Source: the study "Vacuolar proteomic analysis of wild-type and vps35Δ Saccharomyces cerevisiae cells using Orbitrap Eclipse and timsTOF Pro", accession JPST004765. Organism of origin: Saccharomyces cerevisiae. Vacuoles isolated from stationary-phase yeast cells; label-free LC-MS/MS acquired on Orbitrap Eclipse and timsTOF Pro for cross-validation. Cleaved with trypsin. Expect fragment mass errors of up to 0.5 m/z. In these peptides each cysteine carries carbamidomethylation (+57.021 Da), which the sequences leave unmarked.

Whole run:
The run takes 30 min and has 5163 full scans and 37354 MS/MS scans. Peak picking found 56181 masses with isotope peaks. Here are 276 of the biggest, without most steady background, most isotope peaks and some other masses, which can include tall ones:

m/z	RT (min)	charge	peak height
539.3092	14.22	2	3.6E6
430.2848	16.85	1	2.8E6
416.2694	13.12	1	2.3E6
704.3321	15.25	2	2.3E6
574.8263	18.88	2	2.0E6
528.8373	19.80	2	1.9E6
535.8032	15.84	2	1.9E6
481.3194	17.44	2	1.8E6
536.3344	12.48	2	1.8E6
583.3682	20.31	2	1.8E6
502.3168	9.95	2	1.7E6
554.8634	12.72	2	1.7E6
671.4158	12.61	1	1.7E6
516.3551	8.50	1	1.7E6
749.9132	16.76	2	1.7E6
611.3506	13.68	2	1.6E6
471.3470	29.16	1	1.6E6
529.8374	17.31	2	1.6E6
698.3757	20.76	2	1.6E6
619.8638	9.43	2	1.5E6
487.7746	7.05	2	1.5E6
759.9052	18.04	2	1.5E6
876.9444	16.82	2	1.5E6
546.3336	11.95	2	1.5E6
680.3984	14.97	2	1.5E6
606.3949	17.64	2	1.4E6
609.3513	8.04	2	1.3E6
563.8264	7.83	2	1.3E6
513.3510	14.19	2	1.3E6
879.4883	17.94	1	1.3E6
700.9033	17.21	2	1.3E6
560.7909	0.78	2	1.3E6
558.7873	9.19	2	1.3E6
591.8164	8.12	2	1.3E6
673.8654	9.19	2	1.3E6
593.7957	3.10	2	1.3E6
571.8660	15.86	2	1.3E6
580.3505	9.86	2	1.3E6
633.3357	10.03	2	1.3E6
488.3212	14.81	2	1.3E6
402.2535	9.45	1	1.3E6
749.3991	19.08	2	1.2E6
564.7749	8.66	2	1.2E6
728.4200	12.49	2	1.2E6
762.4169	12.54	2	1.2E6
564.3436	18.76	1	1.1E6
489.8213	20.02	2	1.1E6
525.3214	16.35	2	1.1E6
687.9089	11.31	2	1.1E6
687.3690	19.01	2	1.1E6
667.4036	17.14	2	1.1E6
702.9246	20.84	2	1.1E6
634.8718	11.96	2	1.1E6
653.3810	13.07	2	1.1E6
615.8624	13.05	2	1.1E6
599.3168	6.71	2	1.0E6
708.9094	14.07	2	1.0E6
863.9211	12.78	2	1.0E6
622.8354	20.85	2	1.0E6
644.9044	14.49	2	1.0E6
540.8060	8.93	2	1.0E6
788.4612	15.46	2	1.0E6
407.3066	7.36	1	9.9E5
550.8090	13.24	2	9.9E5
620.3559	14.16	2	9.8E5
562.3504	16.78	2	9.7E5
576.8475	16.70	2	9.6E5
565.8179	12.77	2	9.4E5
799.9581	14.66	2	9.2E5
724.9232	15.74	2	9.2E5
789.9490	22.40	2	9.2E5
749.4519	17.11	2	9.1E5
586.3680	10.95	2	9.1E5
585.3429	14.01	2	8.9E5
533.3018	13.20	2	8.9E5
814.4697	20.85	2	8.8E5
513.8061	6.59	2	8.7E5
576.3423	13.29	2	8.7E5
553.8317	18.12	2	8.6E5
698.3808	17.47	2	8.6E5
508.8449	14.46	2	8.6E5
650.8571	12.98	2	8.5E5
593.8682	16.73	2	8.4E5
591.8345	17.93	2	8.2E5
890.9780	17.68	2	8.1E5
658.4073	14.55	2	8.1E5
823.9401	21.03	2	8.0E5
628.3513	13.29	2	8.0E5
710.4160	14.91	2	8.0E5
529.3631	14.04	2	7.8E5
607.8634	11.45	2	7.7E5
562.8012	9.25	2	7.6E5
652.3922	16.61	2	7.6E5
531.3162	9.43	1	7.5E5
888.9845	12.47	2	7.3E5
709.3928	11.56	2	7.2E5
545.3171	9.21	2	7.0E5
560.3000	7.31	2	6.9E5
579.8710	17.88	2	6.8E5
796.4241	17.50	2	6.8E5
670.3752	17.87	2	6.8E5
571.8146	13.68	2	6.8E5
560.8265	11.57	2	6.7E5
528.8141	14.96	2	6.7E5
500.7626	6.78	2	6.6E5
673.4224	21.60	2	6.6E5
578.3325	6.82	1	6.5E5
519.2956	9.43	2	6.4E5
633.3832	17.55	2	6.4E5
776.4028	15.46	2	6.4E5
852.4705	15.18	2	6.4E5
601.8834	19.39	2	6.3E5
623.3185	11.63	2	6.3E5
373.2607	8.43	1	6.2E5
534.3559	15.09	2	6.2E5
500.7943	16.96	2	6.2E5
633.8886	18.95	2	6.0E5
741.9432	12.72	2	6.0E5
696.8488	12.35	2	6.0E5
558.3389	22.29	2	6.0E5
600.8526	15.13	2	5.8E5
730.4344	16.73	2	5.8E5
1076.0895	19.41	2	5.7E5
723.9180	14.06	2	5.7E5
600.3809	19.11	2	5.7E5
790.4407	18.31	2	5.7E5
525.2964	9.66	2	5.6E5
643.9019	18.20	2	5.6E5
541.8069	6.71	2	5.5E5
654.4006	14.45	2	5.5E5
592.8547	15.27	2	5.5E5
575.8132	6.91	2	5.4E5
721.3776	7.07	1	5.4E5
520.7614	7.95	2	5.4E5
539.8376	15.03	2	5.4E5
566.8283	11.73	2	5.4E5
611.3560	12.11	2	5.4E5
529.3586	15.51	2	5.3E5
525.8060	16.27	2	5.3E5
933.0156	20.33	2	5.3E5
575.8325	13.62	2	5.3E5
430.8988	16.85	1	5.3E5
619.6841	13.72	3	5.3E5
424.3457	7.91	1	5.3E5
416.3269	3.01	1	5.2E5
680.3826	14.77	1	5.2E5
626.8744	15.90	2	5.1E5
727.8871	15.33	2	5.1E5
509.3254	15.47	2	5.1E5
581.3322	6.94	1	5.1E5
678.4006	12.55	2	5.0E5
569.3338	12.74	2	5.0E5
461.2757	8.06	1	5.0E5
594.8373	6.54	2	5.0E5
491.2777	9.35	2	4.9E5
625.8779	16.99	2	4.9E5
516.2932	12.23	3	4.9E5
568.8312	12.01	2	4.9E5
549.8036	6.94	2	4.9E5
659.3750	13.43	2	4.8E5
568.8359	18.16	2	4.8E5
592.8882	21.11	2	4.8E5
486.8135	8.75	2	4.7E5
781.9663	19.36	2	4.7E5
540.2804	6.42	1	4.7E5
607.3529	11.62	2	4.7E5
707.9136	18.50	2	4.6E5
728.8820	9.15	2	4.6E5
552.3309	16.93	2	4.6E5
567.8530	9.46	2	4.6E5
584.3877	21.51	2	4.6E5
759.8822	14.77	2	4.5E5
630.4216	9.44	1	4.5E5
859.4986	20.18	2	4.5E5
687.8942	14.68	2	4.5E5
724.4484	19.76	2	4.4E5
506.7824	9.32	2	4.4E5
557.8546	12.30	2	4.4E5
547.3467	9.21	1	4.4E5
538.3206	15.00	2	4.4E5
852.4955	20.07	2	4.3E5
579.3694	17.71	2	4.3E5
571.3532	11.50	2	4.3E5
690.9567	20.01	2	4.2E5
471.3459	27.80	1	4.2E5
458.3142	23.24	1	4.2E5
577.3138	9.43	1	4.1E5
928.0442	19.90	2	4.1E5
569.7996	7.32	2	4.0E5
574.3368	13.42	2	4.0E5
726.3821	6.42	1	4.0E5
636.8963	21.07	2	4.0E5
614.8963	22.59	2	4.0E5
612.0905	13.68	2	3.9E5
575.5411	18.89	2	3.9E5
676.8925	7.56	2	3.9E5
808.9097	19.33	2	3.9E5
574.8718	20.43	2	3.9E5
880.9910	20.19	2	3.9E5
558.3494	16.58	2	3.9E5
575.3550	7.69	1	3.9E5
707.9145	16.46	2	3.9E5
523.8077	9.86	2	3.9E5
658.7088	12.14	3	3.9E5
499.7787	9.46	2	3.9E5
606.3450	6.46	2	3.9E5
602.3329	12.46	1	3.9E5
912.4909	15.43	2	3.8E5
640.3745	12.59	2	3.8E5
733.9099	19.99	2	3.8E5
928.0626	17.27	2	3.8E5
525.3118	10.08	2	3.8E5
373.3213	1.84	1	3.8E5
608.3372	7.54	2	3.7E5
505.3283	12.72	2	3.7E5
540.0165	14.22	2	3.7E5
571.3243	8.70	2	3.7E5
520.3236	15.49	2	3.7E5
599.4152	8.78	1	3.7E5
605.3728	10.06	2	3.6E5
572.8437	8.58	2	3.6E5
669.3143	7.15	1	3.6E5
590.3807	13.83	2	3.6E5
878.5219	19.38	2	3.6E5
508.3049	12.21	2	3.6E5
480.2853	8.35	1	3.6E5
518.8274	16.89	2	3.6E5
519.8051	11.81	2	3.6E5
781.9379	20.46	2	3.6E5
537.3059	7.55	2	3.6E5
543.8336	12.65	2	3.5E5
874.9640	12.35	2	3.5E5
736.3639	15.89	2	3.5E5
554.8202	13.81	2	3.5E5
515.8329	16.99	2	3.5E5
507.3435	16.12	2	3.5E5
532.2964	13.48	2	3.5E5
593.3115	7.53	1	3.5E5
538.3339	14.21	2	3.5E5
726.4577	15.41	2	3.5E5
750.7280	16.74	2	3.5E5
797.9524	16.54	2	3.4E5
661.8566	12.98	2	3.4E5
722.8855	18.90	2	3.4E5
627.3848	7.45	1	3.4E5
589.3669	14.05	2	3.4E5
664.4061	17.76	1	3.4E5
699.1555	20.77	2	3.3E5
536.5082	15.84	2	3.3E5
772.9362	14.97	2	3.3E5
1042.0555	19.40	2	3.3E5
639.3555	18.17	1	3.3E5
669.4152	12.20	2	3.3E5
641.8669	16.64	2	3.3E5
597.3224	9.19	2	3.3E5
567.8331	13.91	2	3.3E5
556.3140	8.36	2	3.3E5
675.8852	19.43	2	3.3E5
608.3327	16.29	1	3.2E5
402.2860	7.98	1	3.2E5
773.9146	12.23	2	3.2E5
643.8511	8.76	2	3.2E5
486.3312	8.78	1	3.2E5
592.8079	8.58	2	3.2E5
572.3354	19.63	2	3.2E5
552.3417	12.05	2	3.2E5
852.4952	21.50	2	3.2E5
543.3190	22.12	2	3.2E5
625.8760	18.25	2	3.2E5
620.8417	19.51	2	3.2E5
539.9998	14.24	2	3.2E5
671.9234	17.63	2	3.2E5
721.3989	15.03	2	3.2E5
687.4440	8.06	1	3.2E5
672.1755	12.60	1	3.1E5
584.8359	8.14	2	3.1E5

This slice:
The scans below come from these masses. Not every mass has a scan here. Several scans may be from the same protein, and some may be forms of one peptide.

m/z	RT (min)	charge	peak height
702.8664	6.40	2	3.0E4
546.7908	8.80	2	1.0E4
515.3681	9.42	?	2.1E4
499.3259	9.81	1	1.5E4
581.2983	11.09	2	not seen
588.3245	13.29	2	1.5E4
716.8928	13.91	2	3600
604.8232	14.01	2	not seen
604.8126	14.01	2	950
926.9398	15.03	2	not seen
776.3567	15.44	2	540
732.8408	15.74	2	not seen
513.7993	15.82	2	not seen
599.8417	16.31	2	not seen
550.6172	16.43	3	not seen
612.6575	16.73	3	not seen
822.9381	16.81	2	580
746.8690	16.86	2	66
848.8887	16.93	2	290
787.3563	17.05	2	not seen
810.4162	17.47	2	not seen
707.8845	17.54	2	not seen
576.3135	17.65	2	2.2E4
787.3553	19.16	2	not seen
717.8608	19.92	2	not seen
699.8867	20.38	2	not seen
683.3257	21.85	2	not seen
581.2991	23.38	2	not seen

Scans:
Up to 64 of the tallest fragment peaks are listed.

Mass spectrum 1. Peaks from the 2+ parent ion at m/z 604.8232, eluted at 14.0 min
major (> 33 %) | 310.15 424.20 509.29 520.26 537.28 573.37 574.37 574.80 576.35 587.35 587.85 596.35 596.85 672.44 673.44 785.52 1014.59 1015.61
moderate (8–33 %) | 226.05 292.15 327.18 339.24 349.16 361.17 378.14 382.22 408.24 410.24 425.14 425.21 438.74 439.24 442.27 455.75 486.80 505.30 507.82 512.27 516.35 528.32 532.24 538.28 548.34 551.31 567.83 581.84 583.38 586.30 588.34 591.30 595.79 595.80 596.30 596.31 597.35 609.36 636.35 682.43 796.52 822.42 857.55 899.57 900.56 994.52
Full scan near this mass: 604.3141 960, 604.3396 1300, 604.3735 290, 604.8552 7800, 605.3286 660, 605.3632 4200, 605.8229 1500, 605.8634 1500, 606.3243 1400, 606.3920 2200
Interpretation: GHDNLVGEVIR
How sure: very high, 99%
Fragment annotation: 292.15 (b(3)-H2O) | 310.15 (b(3)) | 424.20 (b(4)) | 425.14 (b(4) 13C) | 507.82 (y(9)++) | 516.35 (y(4)) | 520.26 (b(5)-NH3) | 537.28 (b(5)) | 538.28 (b(5) 13C) | 573.37 (y(5)) | 576.35 (y(10)++) | 595.80 (prec-H2O++) | 636.35 (b(6)) | 672.44 (y(6)) | 785.52 (y(7)) | 822.42 (b(8)) | 899.57 (y(8)) | 1014.59 (y(9)) | 1015.61 (y(9) 13C)

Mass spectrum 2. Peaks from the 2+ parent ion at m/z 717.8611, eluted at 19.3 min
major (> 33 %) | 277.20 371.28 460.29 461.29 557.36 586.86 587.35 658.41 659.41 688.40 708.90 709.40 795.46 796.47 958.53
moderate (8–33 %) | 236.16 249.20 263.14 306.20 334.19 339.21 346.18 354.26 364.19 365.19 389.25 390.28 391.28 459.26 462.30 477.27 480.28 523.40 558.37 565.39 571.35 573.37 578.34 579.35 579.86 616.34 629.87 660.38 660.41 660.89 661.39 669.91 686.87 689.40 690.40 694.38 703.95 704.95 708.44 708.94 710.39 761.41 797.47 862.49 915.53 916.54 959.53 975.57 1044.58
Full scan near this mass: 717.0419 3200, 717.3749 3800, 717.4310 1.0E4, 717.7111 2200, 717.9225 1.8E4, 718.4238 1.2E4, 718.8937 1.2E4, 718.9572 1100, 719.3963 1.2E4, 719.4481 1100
Interpretation: DFTLYHTWPVR
How sure: very high, 99%
Fragment annotation: 263.14 (b(2)) | 346.18 (b(3)-H2O) | 354.26 (y(3)-NH3) | 364.19 (b(3)) | 371.28 (y(3)) | 459.26 (b(4)-H2O) | 477.27 (b(4)) | 557.36 (y(4)) | 558.37 (y(4) 13C) | 586.86 (y(9)++) | 658.41 (y(5)) | 659.41 (y(5) 13C) | 708.90 (prec-H2O++) | 795.46 (y(6)) | 796.47 (y(6) 13C) | 958.53 (y(7)) | 959.53 (y(7) 13C)

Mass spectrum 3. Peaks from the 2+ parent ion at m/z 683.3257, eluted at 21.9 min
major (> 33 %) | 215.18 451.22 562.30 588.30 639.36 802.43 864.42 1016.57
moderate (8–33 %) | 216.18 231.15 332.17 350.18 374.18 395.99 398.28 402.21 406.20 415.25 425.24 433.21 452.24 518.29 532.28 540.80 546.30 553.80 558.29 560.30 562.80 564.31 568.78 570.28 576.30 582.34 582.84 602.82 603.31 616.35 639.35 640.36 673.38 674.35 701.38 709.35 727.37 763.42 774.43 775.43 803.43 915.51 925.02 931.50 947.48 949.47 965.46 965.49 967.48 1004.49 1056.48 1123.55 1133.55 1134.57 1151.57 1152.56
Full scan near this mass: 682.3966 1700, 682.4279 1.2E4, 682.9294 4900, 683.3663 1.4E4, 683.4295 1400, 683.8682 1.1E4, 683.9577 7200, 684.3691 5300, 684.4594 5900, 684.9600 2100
Interpretation: SDFTLYHTWPV
How sure: very high, 99%
Fragment annotation: 215.18 (y(2)) | 332.17 (b(3)-H2O) | 350.18 (b(3)) | 433.21 (b(4)-H2O) | 451.22 (b(4)) | 452.24 (b(4) 13C) | 546.30 (b(5)-H2O) | 564.31 (b(5)) | 582.34 (y(9)++) | 639.36 (y(5)) | 640.36 (y(5) 13C) | 709.35 (b(6)-H2O) | 727.37 (b(6)) | 802.43 (y(6)) | 803.43 (y(6) 13C) | 864.42 (b(7)) | 915.51 (y(7)) | 947.48 (b(8)-H2O) | 965.49 (b(8)) | 1016.57 (y(8)) | 1123.55 (a(9)) | 1133.55 (b(9)-H2O) | 1151.57 (b(9)) | 1152.56 (b(9) 13C)

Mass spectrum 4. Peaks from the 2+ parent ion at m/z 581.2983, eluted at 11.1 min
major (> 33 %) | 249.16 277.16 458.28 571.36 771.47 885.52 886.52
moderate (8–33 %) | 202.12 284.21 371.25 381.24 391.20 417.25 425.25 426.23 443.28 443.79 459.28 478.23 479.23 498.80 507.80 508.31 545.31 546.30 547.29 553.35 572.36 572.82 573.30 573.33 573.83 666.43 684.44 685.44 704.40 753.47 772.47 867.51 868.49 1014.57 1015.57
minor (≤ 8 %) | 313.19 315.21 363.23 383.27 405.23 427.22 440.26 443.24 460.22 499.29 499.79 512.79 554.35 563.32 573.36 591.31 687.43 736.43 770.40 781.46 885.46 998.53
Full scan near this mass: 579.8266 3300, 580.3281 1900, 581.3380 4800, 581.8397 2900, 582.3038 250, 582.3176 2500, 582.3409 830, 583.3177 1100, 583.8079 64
Interpretation: FENSLISSHK
How sure: very high, 99%
Fragment annotation: 249.16 (a(2)) | 277.16 (b(2)) | 284.21 (y(2)) | 363.23 (a(3)) | 371.25 (y(3)) | 391.20 (b(3)) | 440.26 (y(4)-H2O) | 443.28 (y(8)++) | 458.28 (y(4)) | 459.28 (y(4) 13C) | 478.23 (b(4)) | 479.23 (b(4) 13C) | 507.80 (y(9)++) | 553.35 (y(5)-H2O) | 563.32 (a(5)) | 571.36 (y(5)) | 591.31 (b(5)) | 666.43 (y(6)-H2O) | 684.44 (y(6)) | 687.43 (b(6)-NH3) | 704.40 (b(6)) | 753.47 (y(7)-H2O) | 771.47 (y(7)) | 772.47 (y(7) 13C) | 867.51 (y(8)-H2O) | 885.52 (y(8)) | 886.52 (y(8) 13C) | 998.53 (b(9)-NH3) | 1014.57 (y(9))

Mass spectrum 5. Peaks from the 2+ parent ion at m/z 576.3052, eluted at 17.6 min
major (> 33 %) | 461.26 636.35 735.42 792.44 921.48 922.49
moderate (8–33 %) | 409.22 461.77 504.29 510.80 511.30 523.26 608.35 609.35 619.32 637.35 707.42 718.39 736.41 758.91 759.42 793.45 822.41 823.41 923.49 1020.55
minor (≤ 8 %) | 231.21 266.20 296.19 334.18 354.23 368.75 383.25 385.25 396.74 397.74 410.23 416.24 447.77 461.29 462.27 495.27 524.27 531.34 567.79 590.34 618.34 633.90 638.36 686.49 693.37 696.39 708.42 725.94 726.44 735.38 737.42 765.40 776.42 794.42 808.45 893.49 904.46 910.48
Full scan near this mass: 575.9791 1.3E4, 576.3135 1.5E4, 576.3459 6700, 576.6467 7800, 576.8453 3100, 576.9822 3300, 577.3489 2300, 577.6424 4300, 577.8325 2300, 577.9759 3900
Interpretation: VGHDNLVGEVI
How sure: very high, 99%
Fragment annotation: 231.21 (y(2)) | 266.20 (a(3)) | 409.22 (b(4)) | 461.26 (b(9)++) | 495.27 (a(5)) | 510.80 (b(10)++) | 523.26 (b(5)) | 524.27 (b(5) 13C) | 608.35 (a(6)) | 618.34 (b(6)-H2O) | 619.32 (b(6)-NH3) | 636.35 (b(6)) | 637.35 (b(6) 13C) | 707.42 (a(7)) | 718.39 (b(7)-NH3) | 726.44 (y(7)-NH3) | 735.42 (b(7)) | 736.41 (b(7) 13C) | 792.44 (b(8)) | 793.45 (b(8) 13C) | 893.49 (a(9)) | 904.46 (b(9)-NH3) | 921.48 (b(9)) | 922.49 (b(9) 13C) | 1020.55 (b(10))

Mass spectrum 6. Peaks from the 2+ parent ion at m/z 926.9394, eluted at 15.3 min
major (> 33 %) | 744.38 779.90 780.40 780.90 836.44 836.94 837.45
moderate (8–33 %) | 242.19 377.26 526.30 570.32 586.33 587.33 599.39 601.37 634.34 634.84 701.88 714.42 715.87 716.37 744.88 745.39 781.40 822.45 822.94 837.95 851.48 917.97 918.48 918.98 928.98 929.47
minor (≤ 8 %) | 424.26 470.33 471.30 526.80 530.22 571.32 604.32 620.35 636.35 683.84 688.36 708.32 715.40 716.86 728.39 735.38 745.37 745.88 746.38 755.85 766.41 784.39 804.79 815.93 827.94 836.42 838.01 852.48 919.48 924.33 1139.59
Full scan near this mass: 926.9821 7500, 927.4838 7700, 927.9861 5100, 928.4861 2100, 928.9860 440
Interpretation: RISLEDHAESEYGAIY
How sure: very high, 99%
Fragment annotation: 242.19 (a(2)) | 470.33 (b(4)) | 526.30 (b(9)++) | 586.33 (y(5)) | 599.39 (b(5)) | 634.34 (b(11)++) | 714.42 (b(6)) | 715.87 (b(12)++) | 744.38 (b(13)++) | 779.90 (b(14)++) | 784.39 (y(7)-H2O) | 836.44 (b(15)++) | 851.48 (b(7)) | 852.48 (b(7) 13C) | 917.97 (prec-H2O++) | 1139.59 (y(10))

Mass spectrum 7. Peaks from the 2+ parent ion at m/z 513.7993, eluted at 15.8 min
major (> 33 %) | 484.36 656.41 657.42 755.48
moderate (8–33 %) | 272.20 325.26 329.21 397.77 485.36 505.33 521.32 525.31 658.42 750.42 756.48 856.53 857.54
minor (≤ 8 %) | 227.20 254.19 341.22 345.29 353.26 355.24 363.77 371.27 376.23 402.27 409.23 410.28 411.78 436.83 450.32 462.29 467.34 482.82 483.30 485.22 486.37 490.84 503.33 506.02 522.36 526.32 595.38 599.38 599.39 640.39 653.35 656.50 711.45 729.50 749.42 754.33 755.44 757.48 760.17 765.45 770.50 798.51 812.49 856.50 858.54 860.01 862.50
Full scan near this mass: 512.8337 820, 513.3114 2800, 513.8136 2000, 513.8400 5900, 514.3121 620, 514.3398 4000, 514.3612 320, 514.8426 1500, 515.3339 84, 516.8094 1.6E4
Interpretation: GLTVGDPVLR
How sure: very high, 99%
Fragment annotation: 254.19 (b(3)-H2O) | 272.20 (b(3)) | 353.26 (b(4)-H2O) | 371.27 (b(4)) | 410.28 (b(5)-H2O) | 467.34 (y(4)-NH3) | 484.36 (y(4)) | 485.22 (y(4) 13C) | 525.31 (b(6)-H2O) | 526.32 (b(6)-H2O 13C) | 599.39 (y(5)) | 640.39 (b(7)) | 656.41 (y(6)) | 711.45 (a(8)) | 755.48 (y(7)) | 756.48 (y(7) 13C) | 856.53 (y(8)) | 857.54 (y(8) 13C)

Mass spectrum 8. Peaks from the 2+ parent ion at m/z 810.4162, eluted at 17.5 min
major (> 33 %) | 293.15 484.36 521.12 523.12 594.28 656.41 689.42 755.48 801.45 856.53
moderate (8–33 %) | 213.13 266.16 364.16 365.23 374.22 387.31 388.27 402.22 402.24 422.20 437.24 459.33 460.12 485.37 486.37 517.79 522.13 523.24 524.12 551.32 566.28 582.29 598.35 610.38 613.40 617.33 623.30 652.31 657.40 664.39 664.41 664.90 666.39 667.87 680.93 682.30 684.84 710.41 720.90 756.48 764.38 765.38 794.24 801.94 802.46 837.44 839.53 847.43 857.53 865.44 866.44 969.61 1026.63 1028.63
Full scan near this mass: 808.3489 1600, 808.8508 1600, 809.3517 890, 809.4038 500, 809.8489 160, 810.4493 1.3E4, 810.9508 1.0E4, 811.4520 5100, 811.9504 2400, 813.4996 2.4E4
Against scan 7, the neutral mass is about 593.23 Da heavier. Shared peaks include scan 7's y(4), y(6), y(7) and y(8). Moved by the same mass: scan 7's b(3) to 865.44 (b(8) here).
Interpretation: YEETAGLTVGDPVLR
How sure: very high, 99%
Fragment annotation: 293.15 (b(2)) | 387.31 (y(3)) | 422.20 (b(3)) | 484.36 (y(4)) | 523.12 (b(4)) | 566.28 (a(5)) | 594.28 (b(5)) | 623.30 (a(6)) | 656.41 (y(6)) | 657.40 (y(6) 13C) | 664.39 (y(13)++) | 755.48 (y(7)) | 756.48 (y(7) 13C) | 764.38 (b(7)) | 801.45 (prec-H2O++) | 839.53 (y(8)-NH3) | 847.43 (b(8)-H2O) | 856.53 (y(8)) | 857.53 (y(8) 13C) | 865.44 (b(8)) | 969.61 (y(9)) | 1026.63 (y(10))

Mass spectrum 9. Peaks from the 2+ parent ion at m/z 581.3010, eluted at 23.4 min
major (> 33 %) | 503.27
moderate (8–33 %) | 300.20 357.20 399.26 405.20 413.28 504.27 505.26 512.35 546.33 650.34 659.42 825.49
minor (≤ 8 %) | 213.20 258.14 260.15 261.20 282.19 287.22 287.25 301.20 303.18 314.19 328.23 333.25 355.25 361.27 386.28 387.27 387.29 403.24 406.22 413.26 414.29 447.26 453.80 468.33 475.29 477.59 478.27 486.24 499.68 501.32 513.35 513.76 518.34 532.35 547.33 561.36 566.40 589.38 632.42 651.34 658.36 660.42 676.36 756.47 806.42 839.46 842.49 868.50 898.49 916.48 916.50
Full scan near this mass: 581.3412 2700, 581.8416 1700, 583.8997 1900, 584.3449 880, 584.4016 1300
Interpretation: VLDALFPCVQ
How sure: very high, 99%
Fragment annotation: 213.20 (b(2)) | 300.20 (a(3)) | 328.23 (b(3)) | 399.26 (b(4)) | 406.22 (y(3)) | 486.24 (y(4)-NH3) | 503.27 (y(4)) | 504.27 (y(4) 13C) | 512.35 (b(5)) | 513.35 (b(5) 13C) | 650.34 (y(5)) | 651.34 (y(5) 13C) | 659.42 (b(6)) | 660.42 (b(6) 13C) | 756.47 (b(7)) | 898.49 (b(8)-H2O) | 916.48 (b(8))

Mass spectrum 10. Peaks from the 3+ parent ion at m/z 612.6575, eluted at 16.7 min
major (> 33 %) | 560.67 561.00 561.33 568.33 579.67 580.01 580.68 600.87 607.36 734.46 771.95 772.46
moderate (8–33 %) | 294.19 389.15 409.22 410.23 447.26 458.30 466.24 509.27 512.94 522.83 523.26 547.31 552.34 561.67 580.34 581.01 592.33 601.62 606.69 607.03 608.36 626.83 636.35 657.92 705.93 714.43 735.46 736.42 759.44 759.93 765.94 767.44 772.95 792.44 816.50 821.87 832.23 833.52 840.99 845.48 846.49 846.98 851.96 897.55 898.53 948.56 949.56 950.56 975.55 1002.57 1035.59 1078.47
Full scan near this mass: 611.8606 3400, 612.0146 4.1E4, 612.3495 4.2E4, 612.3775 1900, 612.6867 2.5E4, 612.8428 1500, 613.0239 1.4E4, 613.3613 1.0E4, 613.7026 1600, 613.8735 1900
Compared with scan 5, this peptide measures about 684.35 Da heavier. The peaks in common include scan 5's b(4), b(5), b(6) and b(8).
Interpretation: VGHDNLVGEVIRIDGDK
How sure: very high, 99%
Fragment annotation: 294.19 (b(3)) | 409.22 (b(4)) | 410.23 (b(4) 13C) | 458.30 (y(8)++) | 522.83 (y(9)++) | 523.26 (b(5)) | 547.31 (y(5)) | 561.00 (y(15)+++) | 579.67 (y(16)+++) | 600.87 (y(11)++) | 607.03 (prec-H2O+++) | 636.35 (b(6)) | 714.43 (y(13)++) | 759.44 (b(14)++) | 771.95 (y(14)++) | 792.44 (b(8)) | 816.50 (y(7)) | 845.48 (b(16)++)

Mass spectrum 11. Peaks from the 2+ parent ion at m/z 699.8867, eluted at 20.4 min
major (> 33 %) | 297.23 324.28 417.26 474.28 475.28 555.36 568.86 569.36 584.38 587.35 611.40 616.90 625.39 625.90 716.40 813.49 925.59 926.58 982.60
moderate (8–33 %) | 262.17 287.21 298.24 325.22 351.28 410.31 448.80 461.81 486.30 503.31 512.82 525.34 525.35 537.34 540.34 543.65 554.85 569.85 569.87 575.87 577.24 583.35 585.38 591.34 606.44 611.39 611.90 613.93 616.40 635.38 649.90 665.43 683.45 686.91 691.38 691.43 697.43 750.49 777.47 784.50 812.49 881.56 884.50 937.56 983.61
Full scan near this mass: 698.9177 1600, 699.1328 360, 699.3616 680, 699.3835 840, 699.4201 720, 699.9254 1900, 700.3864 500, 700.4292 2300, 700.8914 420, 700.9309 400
Interpretation: TGKPLSVELGPGLM
How sure: very high, 99%
Fragment annotation: 287.21 (b(3)) | 417.26 (y(4)) | 474.28 (y(5)) | 568.86 (b(12)++) | 569.36 (y(6)-H2O) | 584.38 (b(6)) | 587.35 (y(6)) | 625.39 (b(13)++) | 665.43 (b(7)-H2O) | 683.45 (b(7)) | 716.40 (y(7)) | 784.50 (a(8)) | 812.49 (b(8)) | 884.50 (y(9)-H2O) | 925.59 (b(9)) | 926.58 (b(9) 13C) | 982.60 (b(10)) | 983.61 (b(10) 13C)

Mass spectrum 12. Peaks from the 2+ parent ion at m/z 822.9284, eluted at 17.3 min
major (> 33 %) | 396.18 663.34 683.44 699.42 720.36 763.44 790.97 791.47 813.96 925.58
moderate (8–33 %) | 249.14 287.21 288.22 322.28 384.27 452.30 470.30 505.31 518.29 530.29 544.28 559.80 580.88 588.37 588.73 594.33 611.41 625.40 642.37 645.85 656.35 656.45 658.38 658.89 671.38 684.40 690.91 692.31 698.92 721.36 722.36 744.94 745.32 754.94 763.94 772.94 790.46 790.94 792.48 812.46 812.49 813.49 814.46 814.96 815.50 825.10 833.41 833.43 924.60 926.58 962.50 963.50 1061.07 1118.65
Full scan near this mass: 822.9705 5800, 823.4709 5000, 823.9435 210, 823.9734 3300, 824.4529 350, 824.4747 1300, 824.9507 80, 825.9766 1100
Against scan 11, this peptide measures about 246.08 Da heavier. The peaks in common include scan 11's b(3), b(7), b(8) and b(9). Moved by the same mass: scan 11's y(4) to 663.34 (y(6) here), y(5) to 720.36 (y(7) here), y(6) to 833.43 (y(8) here), y(7) to 962.50 (y(9) here).
Interpretation: TGKPLSVELGPGLM(+15.99)ET
How sure: very high, 99%
Fragment annotation: 249.14 (y(2)) | 287.21 (b(3)) | 384.27 (b(4)) | 396.18 (y(3)) | 663.34 (y(6)) | 683.44 (b(7)) | 684.40 (b(7) 13C) | 720.36 (y(7)) | 763.44 (b(15)++ or y(15)-H2O++) | 812.49 (b(8)) | 813.96 (prec-H2O++) | 833.43 (y(8)) | 925.58 (b(9)) | 926.58 (b(9) 13C) | 962.50 (y(9)) | 1118.65 (b(12)-H2O)

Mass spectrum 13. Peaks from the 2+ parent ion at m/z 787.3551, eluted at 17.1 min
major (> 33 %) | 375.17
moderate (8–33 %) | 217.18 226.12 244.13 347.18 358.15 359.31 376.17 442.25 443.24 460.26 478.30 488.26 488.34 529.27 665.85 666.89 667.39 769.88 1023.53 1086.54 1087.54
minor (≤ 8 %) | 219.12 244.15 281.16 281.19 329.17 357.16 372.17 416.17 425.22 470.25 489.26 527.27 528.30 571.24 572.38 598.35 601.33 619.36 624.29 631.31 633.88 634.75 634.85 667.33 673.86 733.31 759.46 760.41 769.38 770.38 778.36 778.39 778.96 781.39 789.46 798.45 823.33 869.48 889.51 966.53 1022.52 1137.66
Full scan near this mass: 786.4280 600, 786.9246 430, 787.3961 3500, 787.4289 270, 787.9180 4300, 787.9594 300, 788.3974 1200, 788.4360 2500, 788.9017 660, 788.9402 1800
Interpretation: ENMIGCAM(+15.99)YELVK
How sure: very high, 99%
Fragment annotation: 226.12 (b(2)-H2O) | 244.13 (b(2)) | 347.18 (a(3)) | 357.16 (b(3)-H2O) | 358.15 (b(3)-NH3) | 359.31 (y(3)) | 375.17 (b(3)) | 376.17 (b(3) 13C) | 460.26 (a(4)) | 470.25 (b(4)-H2O) | 488.26 (b(4) or y(4)) | 527.27 (b(5)-H2O) | 665.85 (y(11)++) | 778.36 (prec-H2O++) | 781.39 (y(6)-NH3) | 798.45 (y(6)) | 869.48 (y(7)) | 1086.54 (y(9)) | 1087.54 (y(9) 13C)

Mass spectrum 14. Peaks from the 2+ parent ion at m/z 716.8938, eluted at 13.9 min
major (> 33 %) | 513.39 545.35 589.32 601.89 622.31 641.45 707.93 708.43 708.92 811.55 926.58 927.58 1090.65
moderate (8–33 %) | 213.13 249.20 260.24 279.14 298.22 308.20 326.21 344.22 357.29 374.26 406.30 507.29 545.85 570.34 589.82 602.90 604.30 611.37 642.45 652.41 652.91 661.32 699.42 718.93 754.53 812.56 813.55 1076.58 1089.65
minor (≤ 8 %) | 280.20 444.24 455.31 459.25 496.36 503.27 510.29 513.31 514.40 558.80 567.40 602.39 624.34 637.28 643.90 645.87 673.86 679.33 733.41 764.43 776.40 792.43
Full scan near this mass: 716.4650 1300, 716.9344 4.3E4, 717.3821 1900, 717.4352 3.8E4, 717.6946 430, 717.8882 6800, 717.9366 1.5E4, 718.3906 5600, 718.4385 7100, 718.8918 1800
Interpretation: ETIYDGIQRPLK
How sure: very high, 99%
Fragment annotation: 213.13 (b(2)-H2O) | 260.24 (y(2)) | 326.21 (b(3)-H2O) | 344.22 (b(3)) | 357.29 (y(3)) | 406.30 (y(7)++) | 496.36 (y(4)-NH3) | 507.29 (b(4)) | 513.39 (y(4)) | 514.40 (y(4) 13C) | 545.35 (y(9)++) | 601.89 (y(10)++) | 604.30 (b(5)-H2O) | 622.31 (b(5)) | 624.34 (y(5)-NH3) | 641.45 (y(5)) | 652.41 (y(11)++) | 661.32 (b(6)-H2O) | 679.33 (b(6)) | 707.93 (prec-H2O++) | 754.53 (y(6)) | 764.43 (a(7)) | 792.43 (b(7)) | 811.55 (y(7)) | 812.56 (y(7) 13C) | 926.58 (y(8)) | 927.58 (y(8) 13C) | 1076.58 (b(9)) | 1089.65 (y(9))

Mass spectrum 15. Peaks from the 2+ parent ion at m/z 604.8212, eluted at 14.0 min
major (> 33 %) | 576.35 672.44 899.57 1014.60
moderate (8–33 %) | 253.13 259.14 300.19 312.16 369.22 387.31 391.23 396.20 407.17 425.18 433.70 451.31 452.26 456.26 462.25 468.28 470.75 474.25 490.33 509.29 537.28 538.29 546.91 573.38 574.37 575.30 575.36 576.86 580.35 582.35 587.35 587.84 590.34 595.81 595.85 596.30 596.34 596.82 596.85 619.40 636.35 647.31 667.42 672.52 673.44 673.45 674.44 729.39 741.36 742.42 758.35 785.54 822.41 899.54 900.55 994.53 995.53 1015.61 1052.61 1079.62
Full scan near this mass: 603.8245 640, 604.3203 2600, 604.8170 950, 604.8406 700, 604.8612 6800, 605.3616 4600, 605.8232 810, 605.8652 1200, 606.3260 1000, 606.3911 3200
Same precursor as scan 1 and at about the same time. Recurring here: that scan's b(6), b(8), y(5), y(6), y(7), y(8), y(9) and y(10)++.
Interpretation: GHDNLVGEVIR
How sure: very high, 99%
Fragment annotation: 387.31 (y(3)) | 396.20 (a(4)) | 407.17 (b(4)-NH3) | 537.28 (b(5)) | 573.38 (y(5)) | 576.35 (y(10)++) | 595.81 (prec-H2O++) | 636.35 (b(6)) | 672.44 (y(6)) | 785.54 (y(7)) | 822.41 (b(8)) | 899.57 (y(8)) | 900.55 (y(8) 13C) | 1014.60 (y(9)) | 1015.61 (y(9) 13C)

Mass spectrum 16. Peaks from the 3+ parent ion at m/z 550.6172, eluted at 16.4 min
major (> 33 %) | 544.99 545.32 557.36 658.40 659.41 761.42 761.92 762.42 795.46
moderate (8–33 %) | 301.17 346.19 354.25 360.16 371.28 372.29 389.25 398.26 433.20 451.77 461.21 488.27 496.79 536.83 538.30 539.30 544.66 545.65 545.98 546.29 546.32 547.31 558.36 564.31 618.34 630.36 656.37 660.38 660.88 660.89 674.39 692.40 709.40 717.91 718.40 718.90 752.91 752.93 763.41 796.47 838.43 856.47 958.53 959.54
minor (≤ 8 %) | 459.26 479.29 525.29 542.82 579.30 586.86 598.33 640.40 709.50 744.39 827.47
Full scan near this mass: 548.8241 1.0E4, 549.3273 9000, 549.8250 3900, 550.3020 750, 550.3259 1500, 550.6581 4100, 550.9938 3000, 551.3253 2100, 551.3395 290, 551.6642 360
Against scan 2, this peptide measures about 215.12 Da heavier. Shared peaks include scan 2's y(3), y(4), y(5), y(6), y(7) and y(9)++. Shifted by that mass: that scan's b(3) to 579.30 (b(5) here), b(4) to 692.40 (b(6) here).
Interpretation: KSDFTLYHTWPVR
How sure: very high, 99%
Fragment annotation: 354.25 (y(3)-NH3) | 371.28 (y(3)) | 398.26 (y(6)++) | 461.21 (b(4)-NH3) | 496.79 (b(8)++) | 538.30 (b(9)-H2O++) | 539.30 (y(4)-H2O) | 544.99 (prec-H2O+++) | 547.31 (b(9)++) | 557.36 (y(4)) | 579.30 (b(5)) | 586.86 (y(9)++) | 658.40 (y(5)) | 659.41 (y(5) 13C) | 674.39 (b(6)-H2O) | 692.40 (b(6)) | 717.91 (y(11)++) | 761.42 (y(12)++) | 795.46 (y(6)) | 827.47 (a(7)) | 958.53 (y(7)) | 959.54 (y(7) 13C)

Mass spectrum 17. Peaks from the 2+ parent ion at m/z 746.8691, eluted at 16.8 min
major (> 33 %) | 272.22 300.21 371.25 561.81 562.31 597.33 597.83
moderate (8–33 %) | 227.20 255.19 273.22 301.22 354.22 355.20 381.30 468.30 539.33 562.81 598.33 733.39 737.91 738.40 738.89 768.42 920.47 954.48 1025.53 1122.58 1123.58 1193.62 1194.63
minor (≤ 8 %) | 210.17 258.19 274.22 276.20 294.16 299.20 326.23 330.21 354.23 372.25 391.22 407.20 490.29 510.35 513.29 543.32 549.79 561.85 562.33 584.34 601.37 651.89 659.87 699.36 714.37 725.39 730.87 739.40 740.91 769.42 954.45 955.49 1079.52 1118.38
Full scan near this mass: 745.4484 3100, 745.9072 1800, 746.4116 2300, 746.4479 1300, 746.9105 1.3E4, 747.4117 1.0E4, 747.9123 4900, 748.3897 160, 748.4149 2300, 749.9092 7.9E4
Interpretation: WIAPAGEYTLDEK
How sure: very high, 99%
Fragment annotation: 258.19 (y(2)-H2O) | 272.22 (a(2)) | 276.20 (y(2)) | 300.21 (b(2)) | 354.22 (b(3)-NH3) | 371.25 (b(3)) | 372.25 (b(3) 13C) | 391.22 (y(3)) | 468.30 (b(4)) | 513.29 (y(9)++) | 539.33 (b(5)) | 561.81 (y(10)++) | 597.33 (y(11)++) | 725.39 (b(7)) | 737.91 (prec-H2O++) | 768.42 (y(6)) | 769.42 (y(6) 13C) | 954.48 (y(8)) | 955.49 (y(8) 13C) | 1025.53 (y(9)) | 1122.58 (y(10)) | 1123.58 (y(10) 13C) | 1193.62 (y(11)) | 1194.63 (y(11) 13C)

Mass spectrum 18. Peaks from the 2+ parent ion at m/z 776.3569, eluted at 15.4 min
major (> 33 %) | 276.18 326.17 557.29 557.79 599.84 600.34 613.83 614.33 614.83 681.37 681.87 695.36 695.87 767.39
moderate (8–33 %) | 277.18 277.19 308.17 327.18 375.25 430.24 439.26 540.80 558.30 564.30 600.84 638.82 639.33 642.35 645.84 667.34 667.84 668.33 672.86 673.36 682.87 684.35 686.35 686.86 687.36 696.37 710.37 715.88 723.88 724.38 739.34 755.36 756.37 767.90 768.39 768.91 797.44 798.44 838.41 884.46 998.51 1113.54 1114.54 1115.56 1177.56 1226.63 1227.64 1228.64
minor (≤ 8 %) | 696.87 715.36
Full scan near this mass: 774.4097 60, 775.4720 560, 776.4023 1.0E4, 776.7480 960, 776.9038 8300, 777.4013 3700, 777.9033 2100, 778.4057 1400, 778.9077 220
Interpretation: FQVGDHISGGDIYGS
How sure: very high, 99%
Fragment annotation: 276.18 (b(2)) | 308.17 (y(3)-H2O) | 326.17 (y(3)) | 375.25 (b(3)) | 439.26 (y(4)) | 557.29 (b(11)++) | 613.83 (b(12)++) | 638.82 (y(13)++) | 667.34 (b(6)-NH3) | 668.33 (y(7)) | 684.35 (b(6)) | 695.36 (b(13)++) | 755.36 (y(8)) | 767.39 (prec-H2O++) | 797.44 (b(7)) | 798.44 (b(7) 13C) | 884.46 (b(8)) | 998.51 (b(10)) | 1113.54 (b(11)) | 1177.56 (y(12)) | 1226.63 (b(12)) | 1227.64 (b(12) 13C)

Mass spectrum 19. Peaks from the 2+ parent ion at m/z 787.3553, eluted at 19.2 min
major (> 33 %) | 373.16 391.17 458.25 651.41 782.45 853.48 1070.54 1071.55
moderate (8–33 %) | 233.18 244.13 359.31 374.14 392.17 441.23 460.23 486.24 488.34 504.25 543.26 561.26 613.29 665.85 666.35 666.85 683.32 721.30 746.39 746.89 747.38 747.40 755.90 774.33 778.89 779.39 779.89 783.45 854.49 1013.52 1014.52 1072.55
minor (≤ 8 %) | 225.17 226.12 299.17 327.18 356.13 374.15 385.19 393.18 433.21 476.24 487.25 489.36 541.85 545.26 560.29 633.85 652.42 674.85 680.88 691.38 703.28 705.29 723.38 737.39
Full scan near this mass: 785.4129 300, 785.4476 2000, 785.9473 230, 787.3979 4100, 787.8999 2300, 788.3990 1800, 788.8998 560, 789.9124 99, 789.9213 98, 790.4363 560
The same precursor as scan 13, but 2 min later. A modification may sit on another residue here, which would move the fragments between the two sites. Shared peaks include scan 13's b(2), y(3) and y(11)++.
Interpretation: ENM(+15.99)IGCAMYELVK
How sure: very high, 99%
Fragment annotation: 226.12 (b(2)-H2O) | 244.13 (b(2)) | 359.31 (y(3)) | 373.16 (b(3)-H2O) | 391.17 (b(3)) | 392.17 (b(3) 13C) | 476.24 (a(4)) | 486.24 (b(4)-H2O) | 488.34 (y(4)) | 489.36 (y(4) 13C) | 504.25 (b(4)) | 543.26 (b(5)-H2O) | 561.26 (b(5)) | 651.41 (y(5)) | 652.42 (y(5) 13C) | 665.85 (y(11)++) | 703.28 (b(6)-H2O) | 721.30 (b(6)) | 774.33 (b(7)-H2O) | 782.45 (y(6)) | 853.48 (y(7)) | 854.49 (y(7) 13C) | 1013.52 (y(8)) | 1014.52 (y(8) 13C) | 1070.54 (y(9)) | 1071.55 (y(9) 13C)

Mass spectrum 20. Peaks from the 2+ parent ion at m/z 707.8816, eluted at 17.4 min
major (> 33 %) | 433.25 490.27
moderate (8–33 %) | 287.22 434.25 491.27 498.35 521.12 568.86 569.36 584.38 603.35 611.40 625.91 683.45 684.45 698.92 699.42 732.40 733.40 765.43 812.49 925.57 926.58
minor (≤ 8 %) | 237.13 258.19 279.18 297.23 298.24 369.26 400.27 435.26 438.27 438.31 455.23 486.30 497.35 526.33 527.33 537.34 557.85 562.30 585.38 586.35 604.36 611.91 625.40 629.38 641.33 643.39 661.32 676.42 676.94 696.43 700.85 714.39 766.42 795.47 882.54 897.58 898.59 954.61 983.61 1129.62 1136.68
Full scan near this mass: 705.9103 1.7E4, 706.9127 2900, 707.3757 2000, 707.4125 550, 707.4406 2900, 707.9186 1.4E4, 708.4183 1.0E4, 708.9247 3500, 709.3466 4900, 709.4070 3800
Against scan 11, this peptide measures about 15.99 Da heavier. Shared peaks include that scan's b(3), b(6), b(7), b(8), b(9) and b(12)++. Moved by the same mass: that scan's y(4) to 433.25, y(5) to 490.27, y(6) to 603.35, y(7) to 732.40.
Interpretation: TGKPLSVELGPGLM(+15.99)
How sure: very high, 99%
Fragment annotation: 279.18 (y(2)) | 287.22 (b(3)) | 433.25 (y(4)) | 434.25 (y(4) 13C) | 490.27 (y(5)) | 491.27 (y(5) 13C) | 497.35 (b(5)) | 568.86 (b(12)++) | 584.38 (b(6)) | 603.35 (y(6)) | 604.36 (y(6) 13C) | 683.45 (b(7)) | 698.92 (prec-H2O++) | 714.39 (y(7)-H2O) | 732.40 (y(7)) | 795.47 (b(8)-NH3) | 812.49 (b(8)) | 897.58 (a(9)) | 925.57 (b(9)) | 926.58 (b(9) 13C) | 954.61 (a(10)) | 1136.68 (b(12))

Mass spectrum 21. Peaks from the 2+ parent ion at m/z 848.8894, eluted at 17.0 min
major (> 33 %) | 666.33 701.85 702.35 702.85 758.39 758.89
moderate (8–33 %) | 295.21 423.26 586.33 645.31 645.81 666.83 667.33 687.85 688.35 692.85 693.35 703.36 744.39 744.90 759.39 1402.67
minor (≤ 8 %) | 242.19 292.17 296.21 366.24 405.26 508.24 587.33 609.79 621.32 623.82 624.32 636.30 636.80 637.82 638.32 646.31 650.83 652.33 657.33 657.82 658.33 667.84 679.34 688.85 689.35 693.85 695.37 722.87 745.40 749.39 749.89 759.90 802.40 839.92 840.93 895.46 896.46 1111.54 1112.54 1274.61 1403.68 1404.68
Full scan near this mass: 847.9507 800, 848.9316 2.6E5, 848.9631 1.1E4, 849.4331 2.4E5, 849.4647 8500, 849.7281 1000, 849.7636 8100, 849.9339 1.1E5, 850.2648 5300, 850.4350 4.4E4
Relative to scan 6, this peptide measures about 156.10 Da lighter. Recurring here: scan 6's y(5). Shifted by that mass, divided by the ion's charge: that scan's b(7) to 695.37 (b(6) here), b(13)++ to 666.33 (b(12)++ here), b(14)++ to 701.85 (b(13)++ here), b(15)++ to 758.39 (b(14)++ here).
Interpretation: ISLEDHAESEYGAIY
How sure: very high, 99%
Fragment annotation: 295.21 (y(2)) | 366.24 (y(3)) | 405.26 (y(4)-H2O) | 423.26 (y(4)) | 586.33 (y(5)) | 587.33 (y(5) 13C) | 666.33 (b(12)++) | 695.37 (b(6)) | 701.85 (b(13)++) | 758.39 (b(14)++) | 802.40 (y(7)) | 839.92 (prec-H2O++) | 895.46 (b(8)) | 896.46 (b(8) 13C) | 1111.54 (b(10)) | 1112.54 (b(10) 13C) | 1274.61 (b(11)) | 1402.67 (b(13)) | 1403.68 (b(13) 13C)

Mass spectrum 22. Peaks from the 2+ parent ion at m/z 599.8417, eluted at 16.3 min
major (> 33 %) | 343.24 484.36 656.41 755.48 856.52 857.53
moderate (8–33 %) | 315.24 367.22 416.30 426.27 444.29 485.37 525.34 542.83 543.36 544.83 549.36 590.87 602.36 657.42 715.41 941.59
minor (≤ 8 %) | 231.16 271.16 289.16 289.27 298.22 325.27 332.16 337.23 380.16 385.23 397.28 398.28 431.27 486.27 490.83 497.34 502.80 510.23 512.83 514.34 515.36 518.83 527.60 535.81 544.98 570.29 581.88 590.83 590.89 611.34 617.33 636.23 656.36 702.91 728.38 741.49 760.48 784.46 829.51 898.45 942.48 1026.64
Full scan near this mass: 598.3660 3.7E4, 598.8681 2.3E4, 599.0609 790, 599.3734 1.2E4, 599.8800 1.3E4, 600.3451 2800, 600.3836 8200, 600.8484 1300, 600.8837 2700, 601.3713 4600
Compared with scan 7, the neutral mass is about 172.08 Da heavier. Shared peaks include that scan's y(4), y(6), y(7) and y(8). Shifted by that mass: scan 7's b(3) to 444.29 (b(5) here), b(4) to 543.36 (b(6) here).
Interpretation: TAGLTVGDPVLR
How sure: very high, 99%
Fragment annotation: 271.16 (y(2)-NH3) | 315.24 (a(4)) | 325.27 (b(4)-H2O) | 343.24 (b(4)) | 416.30 (a(5)) | 426.27 (b(5)-H2O) | 444.29 (b(5)) | 484.36 (y(4)) | 525.34 (b(6)-H2O) | 543.36 (b(6)) | 549.36 (y(11)++) | 590.87 (prec-H2O++) | 656.41 (y(6)) | 657.42 (y(6) 13C) | 715.41 (b(8)) | 755.48 (y(7)) | 784.46 (a(9)) | 856.52 (y(8)) | 857.53 (y(8) 13C) | 1026.64 (y(10))

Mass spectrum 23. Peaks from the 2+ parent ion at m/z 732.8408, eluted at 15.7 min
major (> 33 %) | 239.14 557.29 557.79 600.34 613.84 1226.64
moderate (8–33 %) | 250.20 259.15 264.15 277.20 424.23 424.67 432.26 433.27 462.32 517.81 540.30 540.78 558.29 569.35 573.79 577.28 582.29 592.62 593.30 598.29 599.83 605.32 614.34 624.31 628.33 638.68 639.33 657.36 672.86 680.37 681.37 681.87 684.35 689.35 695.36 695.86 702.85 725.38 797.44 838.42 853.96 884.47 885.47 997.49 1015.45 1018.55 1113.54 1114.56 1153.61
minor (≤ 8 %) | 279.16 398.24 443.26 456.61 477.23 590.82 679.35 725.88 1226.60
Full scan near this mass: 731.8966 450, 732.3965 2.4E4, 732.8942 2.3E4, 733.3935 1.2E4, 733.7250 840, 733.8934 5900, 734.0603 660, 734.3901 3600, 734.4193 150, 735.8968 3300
Compared with scan 18, the neutral mass is about 87.03 Da lighter. Shared peaks include that scan's b(6), b(7), b(8), b(11), b(11)++, b(12) and b(12)++. Moved by the same mass: scan 18's y(3) to 239.14 (y(2) here).
Interpretation: FQVGDHISGGDIYG
How sure: very high, 99%
Fragment annotation: 239.14 (y(2)) | 259.15 (b(2)-NH3) | 432.26 (b(4)) | 557.29 (b(11)++) | 613.84 (b(12)++) | 684.35 (b(6)) | 797.44 (b(7)) | 884.47 (b(8)) | 1015.45 (y(10)-H2O) | 1113.54 (b(11)) | 1114.56 (b(11) 13C) | 1226.64 (b(12))

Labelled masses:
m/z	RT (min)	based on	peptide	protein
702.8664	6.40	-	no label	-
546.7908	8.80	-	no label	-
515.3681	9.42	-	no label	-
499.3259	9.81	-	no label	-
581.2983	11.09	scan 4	FENSLISSHK	VMA1
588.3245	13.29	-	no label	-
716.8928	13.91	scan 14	ETIYDGIQRPLK	VMA1
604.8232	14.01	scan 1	GHDNLVGEVIR	VMA1
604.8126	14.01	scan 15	GHDNLVGEVIR	VMA1
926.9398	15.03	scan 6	RISLEDHAESEYGAIY	VMA1
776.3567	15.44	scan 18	FQVGDHISGGDIYGS	VMA1
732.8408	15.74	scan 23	FQVGDHISGGDIYG	VMA1
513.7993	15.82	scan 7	GLTVGDPVLR	VMA1
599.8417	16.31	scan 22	TAGLTVGDPVLR	VMA1
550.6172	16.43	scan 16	KSDFTLYHTWPVR	VMA1
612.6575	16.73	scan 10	VGHDNLVGEVIRIDGDK	VMA1
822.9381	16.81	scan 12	TGKPLSVELGPGLM(+15.99)ET	VMA1
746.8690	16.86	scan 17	WIAPAGEYTLDEK	VMA1
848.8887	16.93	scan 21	ISLEDHAESEYGAIY	VMA1
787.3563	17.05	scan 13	ENMIGCAM(+15.99)YELVK	VMA1
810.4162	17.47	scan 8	YEETAGLTVGDPVLR	VMA1
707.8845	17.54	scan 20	TGKPLSVELGPGLM(+15.99)	VMA1
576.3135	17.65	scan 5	VGHDNLVGEVI	VMA1
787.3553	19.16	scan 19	ENM(+15.99)IGCAMYELVK	VMA1
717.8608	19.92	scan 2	DFTLYHTWPVR	VMA1
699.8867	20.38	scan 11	TGKPLSVELGPGLM	VMA1
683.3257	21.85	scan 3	SDFTLYHTWPV	VMA1
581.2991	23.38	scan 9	VLDALFPCVQ	VMA1

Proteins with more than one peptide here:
- Scans 1, 2, 3, 4, 5, 6, 7, 8, 9, 10, 11, 12, 13, 14, 15, 16, 17, 18, 19, 20, 21, 22 and 23: 20 peptides of V-type proton ATPase catalytic subunit A (VMA1, P17255). These scans cover residues 14-29, 39-68, 74-114, 147-161, 163-172, 185-197, 207-219 and 240-249 of its 1071 residues.